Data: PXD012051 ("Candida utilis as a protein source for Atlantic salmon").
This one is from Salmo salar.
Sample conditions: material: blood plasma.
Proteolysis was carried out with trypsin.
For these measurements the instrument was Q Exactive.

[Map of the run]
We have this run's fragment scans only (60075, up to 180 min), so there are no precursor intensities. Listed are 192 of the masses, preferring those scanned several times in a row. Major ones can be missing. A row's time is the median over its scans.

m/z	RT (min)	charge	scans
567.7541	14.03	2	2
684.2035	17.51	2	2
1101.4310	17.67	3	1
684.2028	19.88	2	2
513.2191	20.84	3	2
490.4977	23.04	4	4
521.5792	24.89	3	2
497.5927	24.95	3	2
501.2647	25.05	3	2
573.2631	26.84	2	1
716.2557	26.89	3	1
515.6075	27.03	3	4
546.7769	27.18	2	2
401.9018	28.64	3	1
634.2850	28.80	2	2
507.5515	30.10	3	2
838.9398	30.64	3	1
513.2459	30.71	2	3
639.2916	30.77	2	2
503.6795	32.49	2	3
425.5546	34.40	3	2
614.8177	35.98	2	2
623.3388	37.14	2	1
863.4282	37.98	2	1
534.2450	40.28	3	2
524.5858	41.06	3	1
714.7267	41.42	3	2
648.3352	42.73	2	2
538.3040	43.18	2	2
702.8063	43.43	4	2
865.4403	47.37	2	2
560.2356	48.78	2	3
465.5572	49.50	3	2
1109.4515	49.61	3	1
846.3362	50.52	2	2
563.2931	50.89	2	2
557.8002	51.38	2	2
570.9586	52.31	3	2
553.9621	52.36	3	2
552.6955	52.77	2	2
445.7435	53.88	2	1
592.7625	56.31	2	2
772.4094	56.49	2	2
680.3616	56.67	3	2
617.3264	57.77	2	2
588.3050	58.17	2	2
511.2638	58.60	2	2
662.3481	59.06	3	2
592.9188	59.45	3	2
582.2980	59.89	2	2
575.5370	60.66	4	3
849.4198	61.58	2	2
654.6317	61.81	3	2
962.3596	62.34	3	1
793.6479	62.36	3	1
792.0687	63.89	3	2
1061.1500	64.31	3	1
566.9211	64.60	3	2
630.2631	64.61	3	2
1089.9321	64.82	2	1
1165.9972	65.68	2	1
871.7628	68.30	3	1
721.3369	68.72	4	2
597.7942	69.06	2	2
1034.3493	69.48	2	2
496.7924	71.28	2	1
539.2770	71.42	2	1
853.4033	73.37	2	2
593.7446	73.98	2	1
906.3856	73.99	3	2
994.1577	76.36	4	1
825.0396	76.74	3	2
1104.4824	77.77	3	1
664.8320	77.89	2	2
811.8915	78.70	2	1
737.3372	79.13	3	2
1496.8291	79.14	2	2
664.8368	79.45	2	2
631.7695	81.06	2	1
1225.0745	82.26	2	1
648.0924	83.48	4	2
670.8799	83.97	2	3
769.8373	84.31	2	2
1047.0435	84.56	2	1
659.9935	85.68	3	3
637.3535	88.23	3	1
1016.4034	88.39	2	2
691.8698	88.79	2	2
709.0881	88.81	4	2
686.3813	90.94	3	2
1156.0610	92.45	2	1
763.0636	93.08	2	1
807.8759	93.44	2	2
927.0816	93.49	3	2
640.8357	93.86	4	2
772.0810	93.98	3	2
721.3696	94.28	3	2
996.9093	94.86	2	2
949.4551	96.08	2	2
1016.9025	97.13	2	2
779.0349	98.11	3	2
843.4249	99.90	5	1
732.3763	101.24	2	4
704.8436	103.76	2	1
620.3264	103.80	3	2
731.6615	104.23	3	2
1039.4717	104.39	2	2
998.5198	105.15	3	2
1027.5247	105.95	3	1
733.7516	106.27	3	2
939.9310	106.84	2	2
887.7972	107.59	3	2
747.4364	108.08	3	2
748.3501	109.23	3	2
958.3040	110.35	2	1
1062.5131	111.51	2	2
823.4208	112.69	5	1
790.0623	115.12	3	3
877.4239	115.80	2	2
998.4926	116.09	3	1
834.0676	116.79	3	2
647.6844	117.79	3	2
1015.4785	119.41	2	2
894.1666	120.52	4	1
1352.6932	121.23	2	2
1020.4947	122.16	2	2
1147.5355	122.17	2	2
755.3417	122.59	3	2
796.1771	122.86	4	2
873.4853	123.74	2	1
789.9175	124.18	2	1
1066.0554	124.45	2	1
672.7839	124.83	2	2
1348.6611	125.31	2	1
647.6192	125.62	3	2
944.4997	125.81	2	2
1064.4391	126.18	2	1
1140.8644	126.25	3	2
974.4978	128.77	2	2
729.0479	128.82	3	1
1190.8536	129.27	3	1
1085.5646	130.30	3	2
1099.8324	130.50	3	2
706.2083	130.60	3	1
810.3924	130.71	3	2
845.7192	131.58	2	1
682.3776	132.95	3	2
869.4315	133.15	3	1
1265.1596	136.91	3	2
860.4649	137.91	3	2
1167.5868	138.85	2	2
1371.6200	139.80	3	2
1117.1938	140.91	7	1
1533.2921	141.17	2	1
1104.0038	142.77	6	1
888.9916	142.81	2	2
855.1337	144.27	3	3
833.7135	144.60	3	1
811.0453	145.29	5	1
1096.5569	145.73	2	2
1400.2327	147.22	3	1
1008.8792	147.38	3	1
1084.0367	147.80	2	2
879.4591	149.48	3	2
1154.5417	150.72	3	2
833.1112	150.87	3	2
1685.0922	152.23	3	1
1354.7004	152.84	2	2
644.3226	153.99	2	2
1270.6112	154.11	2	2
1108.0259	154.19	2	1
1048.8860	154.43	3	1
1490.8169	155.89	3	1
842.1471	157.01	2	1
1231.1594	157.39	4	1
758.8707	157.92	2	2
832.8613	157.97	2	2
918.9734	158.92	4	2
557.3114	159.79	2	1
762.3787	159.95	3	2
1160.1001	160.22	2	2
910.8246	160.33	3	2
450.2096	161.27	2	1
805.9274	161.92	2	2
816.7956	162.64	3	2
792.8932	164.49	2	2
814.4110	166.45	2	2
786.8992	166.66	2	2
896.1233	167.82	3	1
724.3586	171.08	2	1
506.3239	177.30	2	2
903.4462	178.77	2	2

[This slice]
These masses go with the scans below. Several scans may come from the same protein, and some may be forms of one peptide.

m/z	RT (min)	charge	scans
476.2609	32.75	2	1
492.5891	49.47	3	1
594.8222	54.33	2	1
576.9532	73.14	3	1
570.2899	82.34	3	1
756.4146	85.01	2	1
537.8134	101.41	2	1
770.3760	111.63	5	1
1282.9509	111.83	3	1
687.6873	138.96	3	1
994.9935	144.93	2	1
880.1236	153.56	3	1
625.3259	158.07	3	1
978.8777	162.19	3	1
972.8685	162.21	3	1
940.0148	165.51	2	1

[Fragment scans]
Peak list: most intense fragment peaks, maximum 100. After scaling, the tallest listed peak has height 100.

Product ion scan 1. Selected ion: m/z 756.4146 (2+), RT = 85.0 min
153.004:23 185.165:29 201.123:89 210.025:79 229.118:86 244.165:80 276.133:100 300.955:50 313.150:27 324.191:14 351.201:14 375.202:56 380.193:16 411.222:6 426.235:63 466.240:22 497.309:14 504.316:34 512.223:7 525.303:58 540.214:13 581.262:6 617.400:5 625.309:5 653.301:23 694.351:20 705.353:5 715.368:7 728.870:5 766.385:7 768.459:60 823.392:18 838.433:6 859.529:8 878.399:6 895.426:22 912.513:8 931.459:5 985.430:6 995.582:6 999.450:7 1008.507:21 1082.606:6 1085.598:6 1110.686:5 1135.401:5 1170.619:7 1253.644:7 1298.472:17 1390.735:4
Peak annotations: {"504.316": "y4", "617.400": "y5", "859.529": "y7", "540.214": "b5", "653.301": "b6", "766.385": "b7", "895.426": "b8", "1008.507": "b9", "878.399": "b8-NH3", "512.223": "a5"}
Sequence: NSNSHIIELPFIK
Confidence: fairly high, 90%
Other contenders: n/a
Source protein: Apolipoprotein B-100 (apoba, A0A1S3SQ44)

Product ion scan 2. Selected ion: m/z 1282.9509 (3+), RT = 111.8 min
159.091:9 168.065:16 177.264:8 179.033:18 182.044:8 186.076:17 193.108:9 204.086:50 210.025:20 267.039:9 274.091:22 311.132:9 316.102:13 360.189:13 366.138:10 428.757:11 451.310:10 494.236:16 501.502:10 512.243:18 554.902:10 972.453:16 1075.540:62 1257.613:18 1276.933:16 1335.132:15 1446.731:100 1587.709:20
Peak annotations: {"1075.540": "y9", "512.243": "b5", "972.453": "b9", "1335.132": "b24(2+)", "494.236": "b5-H2O", "159.091": "Imm-W"}
Sequence: ATTTHMLESWESAAHLDNKFDGLLTPSEQSLTWK with an M+2 precursor
Confidence: low, 40%
Other contenders: ATTTHMLESWESAAHLDN[Deamidated]KFDGLLTPSEQSLTWK with an M+1 precursor [very low, 15%]
The extra dalton could be deamidation or an isotope peak.
Source protein: Apolipoprotein B-100 (apoba, A0A1S3SQ44), if the peptide is right

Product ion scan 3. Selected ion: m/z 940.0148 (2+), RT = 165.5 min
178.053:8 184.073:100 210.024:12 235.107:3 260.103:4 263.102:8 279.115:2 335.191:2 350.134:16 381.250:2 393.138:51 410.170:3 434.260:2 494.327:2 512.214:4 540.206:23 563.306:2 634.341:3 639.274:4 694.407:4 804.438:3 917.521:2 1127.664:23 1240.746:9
Peak annotations: {"335.191": "y3", "434.260": "y4", "563.306": "y5", "634.341": "y6", "804.438": "y8", "917.521": "y9", "1127.664": "y11", "1240.746": "y12", "393.138": "b3", "540.206": "b4", "639.274": "b5", "260.103": "b2-H2O", "512.214": "a4", "235.107": "internal FD-CO", "263.102": "internal FD", "381.250": "internal PLLG", "410.170": "internal FDF"}
Sequence: [Carbamyl]-SFDFVLPLLGLAEVTSK
Confidence: fairly high, 90%
Other contenders: n/a
Source protein: Apolipoprotein B-100 (apoba, A0A1S3SQ44)

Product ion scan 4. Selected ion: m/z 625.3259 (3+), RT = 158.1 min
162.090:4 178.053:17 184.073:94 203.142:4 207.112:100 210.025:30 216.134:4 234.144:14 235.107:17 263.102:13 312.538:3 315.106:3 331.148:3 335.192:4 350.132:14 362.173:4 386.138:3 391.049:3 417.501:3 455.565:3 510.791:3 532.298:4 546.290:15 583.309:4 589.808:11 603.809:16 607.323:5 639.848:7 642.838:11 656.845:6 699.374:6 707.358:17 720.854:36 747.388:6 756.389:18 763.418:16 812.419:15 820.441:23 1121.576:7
Peak annotations: {"234.144": "y2", "335.192": "y3", "583.309": "y11(2+)", "639.848": "y12(2+)", "235.107": "b2", "350.132": "b3", "216.134": "y2-H2O", "207.112": "a2", "362.173": "internal DFV"}
Sequence: SFDFVLPLLGLAEVTSK, carrying a calcium ion in place of two protons (+37.947 Da) at an undetermined site
Confidence: low, 40%
Other contenders: n/a
Source protein: Apolipoprotein B-100 (apoba, A0A1S3SQ44), if the peptide is right

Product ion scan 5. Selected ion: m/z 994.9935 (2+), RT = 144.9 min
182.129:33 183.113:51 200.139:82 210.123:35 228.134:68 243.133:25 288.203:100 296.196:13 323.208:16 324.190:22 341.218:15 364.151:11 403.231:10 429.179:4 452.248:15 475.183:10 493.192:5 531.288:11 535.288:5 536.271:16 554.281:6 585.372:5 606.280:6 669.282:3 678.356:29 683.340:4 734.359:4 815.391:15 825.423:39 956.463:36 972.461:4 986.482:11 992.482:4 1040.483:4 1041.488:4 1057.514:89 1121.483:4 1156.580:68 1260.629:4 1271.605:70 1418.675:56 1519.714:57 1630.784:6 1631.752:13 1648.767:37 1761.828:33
Peak annotations: {"288.203": "y2", "403.231": "y3", "531.288": "y4", "678.356": "y5", "825.423": "y6", "956.463": "y7", "1057.514": "y8", "1156.580": "y9", "1271.605": "y10", "1418.675": "y11", "1519.714": "y12", "1648.767": "y13", "228.134": "b2", "341.218": "b3", "1040.483": "y8-NH3", "1631.752": "y13-NH3", "210.123": "b2-H2O", "323.208": "b3-H2O", "324.190": "b3-NH3", "452.248": "b4-H2O", "554.281": "b5-NH3", "815.391": "b7-H2O", "200.139": "a2", "986.482": "parent-NH3(2+)", "243.133": "internal IE", "364.151": "internal TFD", "493.192": "internal ETFD", "1041.488": "y8-NH3 13C"}
Sequence: QVIETFDVTMFFQDLR
Confidence: high, 99%
Other contenders: n/a
Source protein: Apolipoprotein B-100 (apoba, A0A1S3SQ44)

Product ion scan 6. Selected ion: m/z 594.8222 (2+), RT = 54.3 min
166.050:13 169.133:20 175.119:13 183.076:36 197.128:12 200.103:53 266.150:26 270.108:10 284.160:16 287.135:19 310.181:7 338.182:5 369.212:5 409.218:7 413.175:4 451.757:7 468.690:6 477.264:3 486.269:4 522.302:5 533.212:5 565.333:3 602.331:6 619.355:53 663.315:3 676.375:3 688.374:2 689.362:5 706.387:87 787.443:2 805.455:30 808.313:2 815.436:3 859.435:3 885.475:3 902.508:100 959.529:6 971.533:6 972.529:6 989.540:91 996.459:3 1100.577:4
Peak annotations: {"175.119": "y1", "338.182": "y2", "409.218": "y3", "522.302": "y4", "619.355": "y5", "310.181": "y5(2+)", "706.387": "y6", "805.455": "y7", "902.508": "y8", "451.757": "y8(2+)", "989.540": "y9", "200.103": "b2", "287.135": "b3", "602.331": "y5-NH3", "688.374": "y6-H2O", "689.362": "y6-NH3", "787.443": "y7-H2O", "885.475": "y8-NH3", "971.533": "y9-H2O", "486.269": "y9-H2O(2+)", "1100.577": "y10-NH3", "183.076": "b2-NH3", "270.108": "b3-NH3", "169.133": "internal PV-CO", "197.128": "internal PV", "266.150": "internal SPV-H2O", "284.160": "internal SPV", "369.212": "internal SPLA", "565.333": "internal PVSPLA", "972.529": "y9-H2O 13C"}
Sequence: AQSPVSPLAYR
Confidence: high, 99%
Other contenders: n/a
Source protein: Apolipoprotein B-100 (apoba, A0A1S3SQ44)

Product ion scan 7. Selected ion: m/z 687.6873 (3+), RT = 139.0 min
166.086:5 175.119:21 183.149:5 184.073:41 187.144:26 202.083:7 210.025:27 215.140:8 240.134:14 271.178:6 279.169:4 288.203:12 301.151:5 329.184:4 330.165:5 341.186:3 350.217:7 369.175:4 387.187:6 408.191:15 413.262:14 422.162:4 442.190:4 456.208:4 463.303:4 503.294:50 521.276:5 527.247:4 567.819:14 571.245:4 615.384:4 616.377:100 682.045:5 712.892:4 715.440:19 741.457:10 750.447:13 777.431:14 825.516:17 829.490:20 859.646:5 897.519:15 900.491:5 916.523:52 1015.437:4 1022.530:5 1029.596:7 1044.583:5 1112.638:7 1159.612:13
Peak annotations: {"175.119": "y1", "288.203": "y2", "503.294": "y4", "616.377": "y5", "715.440": "y6", "829.490": "y7", "916.523": "y8", "1029.596": "y9", "387.187": "b4", "271.178": "y2-NH3", "240.134": "b3-H2O", "369.175": "b4-H2O", "456.208": "b5-H2O", "184.073": "internal SN-H2O", "202.083": "internal SN", "301.151": "internal SNV", "329.184": "internal LSQ", "330.165": "internal SIE"}
Sequence: GSIESGDLSDAISNVLSQIR
Confidence: fairly high, 90%
Other contenders: n/a
Source protein: Apolipoprotein B-100 (apoba, A0A1S3SQ44)

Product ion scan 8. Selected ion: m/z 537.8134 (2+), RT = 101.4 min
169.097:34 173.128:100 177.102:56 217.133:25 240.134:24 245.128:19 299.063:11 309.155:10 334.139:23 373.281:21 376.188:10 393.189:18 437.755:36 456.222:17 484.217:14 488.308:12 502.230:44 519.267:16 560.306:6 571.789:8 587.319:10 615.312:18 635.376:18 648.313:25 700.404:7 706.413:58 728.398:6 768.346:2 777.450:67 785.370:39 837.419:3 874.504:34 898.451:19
Peak annotations: {"373.281": "y3", "488.308": "y4", "635.376": "y5", "706.413": "y6", "777.450": "y7", "874.504": "y8", "437.755": "y8(2+)", "587.319": "b6", "173.128": "a2", "169.097": "internal PA", "240.134": "internal PAA", "334.139": "internal AFD", "376.188": "internal FDL", "502.230": "internal PAAFD", "615.312": "internal PAAFDL"}
Sequence: SLPAAFDLLK
Confidence: high, 99%
Other contenders: n/a
Source protein: Apolipoprotein B-100 (apoba, A0A1S3SQ44)

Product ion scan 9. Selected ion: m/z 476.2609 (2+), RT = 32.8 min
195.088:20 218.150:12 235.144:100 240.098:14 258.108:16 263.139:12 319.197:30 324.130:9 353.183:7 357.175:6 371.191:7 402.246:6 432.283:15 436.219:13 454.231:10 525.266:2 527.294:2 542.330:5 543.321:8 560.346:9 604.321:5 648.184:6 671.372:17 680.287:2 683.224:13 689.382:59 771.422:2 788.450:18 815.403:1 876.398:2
Peak annotations: {"218.150": "y2", "319.197": "y3", "432.283": "y4", "689.382": "y6", "788.450": "y7", "263.139": "b2", "542.330": "y5-H2O", "671.372": "y6-H2O", "771.422": "y7-NH3", "235.144": "a2", "240.098": "internal EQ-H2O", "258.108": "internal EQ", "353.183": "internal EQL-H2O", "357.175": "internal VEQ", "371.191": "internal EQL"}
Sequence: YVEQLTAK
Confidence: high, 99%
Other contenders: n/a
Source protein: Apolipoprotein B-100 (apoba, A0A1S3SQ44)

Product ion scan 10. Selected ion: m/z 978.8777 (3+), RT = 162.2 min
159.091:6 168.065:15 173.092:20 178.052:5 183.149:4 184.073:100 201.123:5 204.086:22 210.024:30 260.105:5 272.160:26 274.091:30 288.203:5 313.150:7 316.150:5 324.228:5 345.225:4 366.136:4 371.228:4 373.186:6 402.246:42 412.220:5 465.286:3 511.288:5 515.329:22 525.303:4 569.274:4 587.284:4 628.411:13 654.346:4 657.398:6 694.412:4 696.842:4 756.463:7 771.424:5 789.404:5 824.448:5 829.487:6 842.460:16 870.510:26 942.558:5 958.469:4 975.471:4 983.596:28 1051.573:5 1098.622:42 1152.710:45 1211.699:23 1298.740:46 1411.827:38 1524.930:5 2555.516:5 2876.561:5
Peak annotations: {"288.203": "y2", "345.225": "y3", "402.246": "y4", "515.329": "y5", "628.411": "y6", "756.463": "y7", "870.510": "y8", "983.596": "y9", "1098.622": "y10", "1211.699": "y11", "1298.740": "y12", "1411.827": "y13", "173.092": "b2", "272.160": "b3", "371.228": "b4", "771.424": "b8", "842.460": "b9", "511.288": "b6-H2O", "824.448": "b9-H2O", "201.123": "internal IS", "316.150": "internal SLD"}
Sequence: TAVVSALEAM[Oxidation]QQYIISLDINQLIGGLR with an M+2 precursor
Confidence: fairly high, 85%
Other contenders: n/a
Source protein: Apolipoprotein B-100 (apoba, A0A1S3SQ44)

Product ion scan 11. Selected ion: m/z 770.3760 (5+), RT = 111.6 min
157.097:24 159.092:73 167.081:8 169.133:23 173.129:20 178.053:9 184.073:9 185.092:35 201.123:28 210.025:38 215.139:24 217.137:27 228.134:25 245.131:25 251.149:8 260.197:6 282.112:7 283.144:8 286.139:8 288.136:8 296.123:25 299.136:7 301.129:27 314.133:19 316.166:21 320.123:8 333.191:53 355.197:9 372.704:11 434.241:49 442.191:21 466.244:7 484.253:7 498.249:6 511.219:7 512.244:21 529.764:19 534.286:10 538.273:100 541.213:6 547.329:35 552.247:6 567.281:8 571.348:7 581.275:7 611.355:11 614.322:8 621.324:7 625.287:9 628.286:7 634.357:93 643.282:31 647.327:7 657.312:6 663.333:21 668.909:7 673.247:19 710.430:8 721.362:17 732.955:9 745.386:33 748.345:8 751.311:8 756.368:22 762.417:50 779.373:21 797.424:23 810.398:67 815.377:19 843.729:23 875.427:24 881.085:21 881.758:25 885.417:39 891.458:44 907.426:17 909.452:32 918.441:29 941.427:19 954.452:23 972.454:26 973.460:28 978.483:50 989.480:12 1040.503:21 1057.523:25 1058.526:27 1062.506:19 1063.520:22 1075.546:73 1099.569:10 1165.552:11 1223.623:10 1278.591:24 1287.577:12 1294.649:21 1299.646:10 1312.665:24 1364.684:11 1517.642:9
Peak annotations: {"333.191": "y2", "434.241": "y3", "547.329": "y4", "634.357": "y5", "762.417": "y6", "891.458": "y7", "978.483": "y8", "1075.546": "y9", "538.273": "y9(2+)", "512.244": "b5", "643.282": "b6", "756.368": "b7", "885.417": "b8", "972.454": "b9", "1287.577": "b11", "941.427": "b17(2+)", "1062.506": "b19(2+)", "1278.591": "b23(2+)", "316.166": "y2-NH3", "745.386": "y6-NH3", "372.704": "y6-H2O(2+)", "1057.523": "y9-H2O", "1058.526": "y9-NH3", "529.764": "y9-NH3(2+)", "625.287": "b6-H2O", "954.452": "b9-H2O", "484.253": "a5", "157.097": "internal PS-CO", "167.081": "internal PS-H2O", "173.129": "internal SL-CO", "185.092": "internal PS", "201.123": "internal SL", "215.139": "internal LT", "217.137": "internal ML-CO", "245.131": "internal ML", "251.149": "internal HL", "286.139": "internal DGL", "288.136": "internal TW", "296.123": "internal PSE-H2O", "314.133": "internal PSE", "320.123": "internal FDG", "442.191": "internal PSEQ", "159.092": "Imm-W", "973.460": "b9 13C"}
Sequence: ATTTHMLESWESAAHLDNKFDGLLTPSEQSLTWK with an M+3 precursor
Confidence: fairly high, 95%
Other contenders: n/a
Source protein: Apolipoprotein B-100 (apoba, A0A1S3SQ44)

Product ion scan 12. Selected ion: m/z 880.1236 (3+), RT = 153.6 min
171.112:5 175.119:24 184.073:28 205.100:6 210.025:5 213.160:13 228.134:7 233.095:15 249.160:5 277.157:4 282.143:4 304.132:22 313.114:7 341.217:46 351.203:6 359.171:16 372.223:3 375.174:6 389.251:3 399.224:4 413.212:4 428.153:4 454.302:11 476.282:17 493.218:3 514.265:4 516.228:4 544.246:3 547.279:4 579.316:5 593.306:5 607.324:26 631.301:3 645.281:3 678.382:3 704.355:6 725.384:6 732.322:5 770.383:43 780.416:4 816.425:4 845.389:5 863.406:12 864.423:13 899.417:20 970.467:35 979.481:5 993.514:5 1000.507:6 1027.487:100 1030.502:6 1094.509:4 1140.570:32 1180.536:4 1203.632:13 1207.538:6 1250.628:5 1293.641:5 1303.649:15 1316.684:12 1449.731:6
Peak annotations: {"351.203": "y3", "579.316": "y5", "678.382": "y6", "979.481": "y9", "1180.536": "y11", "1293.641": "y12", "1203.632": "y23(2+)", "233.095": "b2", "304.132": "b3", "514.265": "b5", "205.100": "a2"}
Sequence: TMALPFSVTVNAIINSDGEVDLFGK
Confidence: medium, 80%
Other contenders: n/a
Source protein: Apolipoprotein B-100 (apoba, A0A1S3SQ44), if the peptide is right

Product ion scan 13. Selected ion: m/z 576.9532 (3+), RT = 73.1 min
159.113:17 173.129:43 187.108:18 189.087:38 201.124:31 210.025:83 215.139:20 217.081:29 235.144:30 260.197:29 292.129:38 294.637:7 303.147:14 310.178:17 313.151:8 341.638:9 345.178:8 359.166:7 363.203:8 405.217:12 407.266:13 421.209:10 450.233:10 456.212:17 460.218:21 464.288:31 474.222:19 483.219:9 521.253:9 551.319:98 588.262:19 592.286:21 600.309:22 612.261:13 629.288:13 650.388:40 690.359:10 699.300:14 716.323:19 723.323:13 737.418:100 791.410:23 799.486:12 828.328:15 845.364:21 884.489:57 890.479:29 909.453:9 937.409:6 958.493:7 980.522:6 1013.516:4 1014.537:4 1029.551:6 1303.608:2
Peak annotations: {"260.197": "y2", "407.266": "y3", "464.288": "y4", "551.319": "y5", "650.388": "y6", "737.418": "y7", "884.489": "y8", "217.081": "b2", "345.178": "b3", "474.222": "b4", "588.262": "b5", "294.637": "b5(2+)", "716.323": "b6", "845.364": "b7", "456.212": "b4-H2O", "699.300": "b6-NH3", "828.328": "b7-NH3", "189.087": "a2", "159.113": "internal SV-CO", "187.108": "internal SV", "292.129": "internal SGF", "421.209": "internal FSVS"}
Sequence: SEKENQEFSVSGFLK
Confidence: high, 99%
Other contenders: n/a
Source protein: Apolipoprotein B-100 (apoba, A0A1S3SQ44)

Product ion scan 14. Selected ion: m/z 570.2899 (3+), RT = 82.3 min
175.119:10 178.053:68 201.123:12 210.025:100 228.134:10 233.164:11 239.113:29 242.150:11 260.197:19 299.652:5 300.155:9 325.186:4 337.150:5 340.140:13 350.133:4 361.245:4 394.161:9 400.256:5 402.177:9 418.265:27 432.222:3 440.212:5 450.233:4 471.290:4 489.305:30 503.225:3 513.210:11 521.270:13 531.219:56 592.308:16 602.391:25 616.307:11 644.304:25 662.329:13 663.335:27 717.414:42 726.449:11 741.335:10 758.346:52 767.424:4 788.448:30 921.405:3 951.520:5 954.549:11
Peak annotations: {"260.197": "y2", "361.245": "y3", "418.265": "y4", "489.305": "y5", "602.391": "y6", "717.414": "y7", "788.448": "y8", "951.520": "y9", "239.113": "b2", "402.177": "b3", "531.219": "b4", "644.304": "b5", "758.346": "b6", "921.405": "b7", "400.256": "y4-H2O", "201.123": "y4-NH3(2+)", "471.290": "y5-H2O", "513.210": "b4-H2O", "503.225": "a4", "616.307": "a5", "228.134": "internal IN", "242.150": "internal LAG", "300.155": "internal ADL", "350.133": "internal YAD", "394.161": "internal TYE"}
Sequence: HTYEINYADLAGTLK
Confidence: high, 99%
Other contenders: n/a
Source protein: Apolipoprotein B-100 (apoba, A0A1S3SQ44)

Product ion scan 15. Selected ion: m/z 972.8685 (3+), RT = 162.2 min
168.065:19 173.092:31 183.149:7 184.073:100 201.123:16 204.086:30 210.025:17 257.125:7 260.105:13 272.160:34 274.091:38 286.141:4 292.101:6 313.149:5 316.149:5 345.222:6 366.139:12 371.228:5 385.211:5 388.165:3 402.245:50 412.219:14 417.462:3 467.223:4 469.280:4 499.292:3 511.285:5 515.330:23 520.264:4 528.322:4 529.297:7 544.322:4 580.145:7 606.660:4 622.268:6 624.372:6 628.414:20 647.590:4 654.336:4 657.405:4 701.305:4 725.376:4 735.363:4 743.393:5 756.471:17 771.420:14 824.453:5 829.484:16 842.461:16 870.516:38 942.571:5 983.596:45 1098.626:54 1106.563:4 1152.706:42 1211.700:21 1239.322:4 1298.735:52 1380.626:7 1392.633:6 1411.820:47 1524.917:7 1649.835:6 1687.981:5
Peak annotations: {"345.222": "y3", "402.245": "y4", "515.330": "y5", "628.414": "y6", "756.471": "y7", "870.516": "y8", "983.596": "y9", "1098.626": "y10", "1211.700": "y11", "1298.735": "y12", "1411.820": "y13", "1524.917": "y14", "1687.981": "y15", "173.092": "b2", "272.160": "b3", "371.228": "b4", "529.297": "b6", "771.420": "b8", "842.461": "b9", "511.285": "b6-H2O", "624.372": "b7-H2O", "824.453": "b9-H2O", "201.123": "internal IS", "257.125": "internal QQ", "260.105": "internal MQ", "316.149": "internal SLD", "385.211": "internal ALEA", "388.165": "internal MQQ"}
Sequence: TAVVSALEAMQQYIISLDINQLIGGLR
Confidence: high, 99%
Other contenders: n/a
Source protein: Apolipoprotein B-100 (apoba, A0A1S3SQ44)

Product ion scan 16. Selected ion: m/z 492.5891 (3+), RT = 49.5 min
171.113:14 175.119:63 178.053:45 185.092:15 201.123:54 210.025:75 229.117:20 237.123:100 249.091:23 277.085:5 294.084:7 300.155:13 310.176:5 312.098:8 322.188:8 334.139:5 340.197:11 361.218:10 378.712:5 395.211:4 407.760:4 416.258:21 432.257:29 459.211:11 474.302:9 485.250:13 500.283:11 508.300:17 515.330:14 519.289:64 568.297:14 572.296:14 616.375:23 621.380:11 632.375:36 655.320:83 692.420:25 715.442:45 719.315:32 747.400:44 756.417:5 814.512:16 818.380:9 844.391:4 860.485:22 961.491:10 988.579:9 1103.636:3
Peak annotations: {"175.119": "y1", "432.257": "y4", "519.289": "y5", "632.375": "y6", "747.400": "y7", "860.485": "y8", "988.579": "y9", "277.085": "b2", "844.391": "b7", "249.091": "a2", "340.197": "internal PNK"}
Sequence: M[Oxidation]EPNKLDLSGSLR
Confidence: high, 99%
Other contenders: n/a
Source protein: Apolipoprotein B-100 (apoba, A0A1S3SQ44)

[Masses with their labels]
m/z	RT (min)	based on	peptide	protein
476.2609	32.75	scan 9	YVEQLTAK	apoba
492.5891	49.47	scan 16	M[Oxidation]EPNKLDLSGSLR	apoba
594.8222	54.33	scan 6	AQSPVSPLAYR	apoba
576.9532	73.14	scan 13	SEKENQEFSVSGFLK	apoba
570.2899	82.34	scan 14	HTYEINYADLAGTLK	apoba
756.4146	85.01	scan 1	NSNSHIIELPFIK	apoba
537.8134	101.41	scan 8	SLPAAFDLLK	apoba
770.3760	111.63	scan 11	ATTTHMLESWESAAHLDNKFDGLLTPSEQSLTWK with an M+3 precursor	apoba
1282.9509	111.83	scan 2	ATTTHMLESWESAAHLDNKFDGLLTPSEQSLTWK with an M+2 precursor (only a guess)	apoba, if the peptide is right
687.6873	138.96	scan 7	GSIESGDLSDAISNVLSQIR	apoba
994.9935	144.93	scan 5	QVIETFDVTMFFQDLR	apoba
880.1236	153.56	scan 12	TMALPFSVTVNAIINSDGEVDLFGK (uncertain)	apoba, if the peptide is right
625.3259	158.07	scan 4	SFDFVLPLLGLAEVTSK, carrying a calcium ion in place of two protons (+37.947 Da) at an undetermined site (only a guess)	apoba, if the peptide is right
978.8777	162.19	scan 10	TAVVSALEAM[Oxidation]QQYIISLDINQLIGGLR with an M+2 precursor	apoba
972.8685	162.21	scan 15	TAVVSALEAMQQYIISLDINQLIGGLR	apoba
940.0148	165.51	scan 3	[Carbamyl]-SFDFVLPLLGLAEVTSK	apoba

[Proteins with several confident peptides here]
- Scans 1, 3, 5, 6, 7, 8, 9, 10, 11, 13, 14, 15 and 16: 12 peptides of Apolipoprotein B-100 (apoba, A0A1S3SQ44). These scans cover residues 1306-1322, 1354-1364, 1777-1789, 1800-1814, 1910-1943, 1990-2004, 2008-2057, 2132-2151, 2216-2231 and 2244-2251 of its 4369 residues. Scans 2, 4 and 12 may belong here too.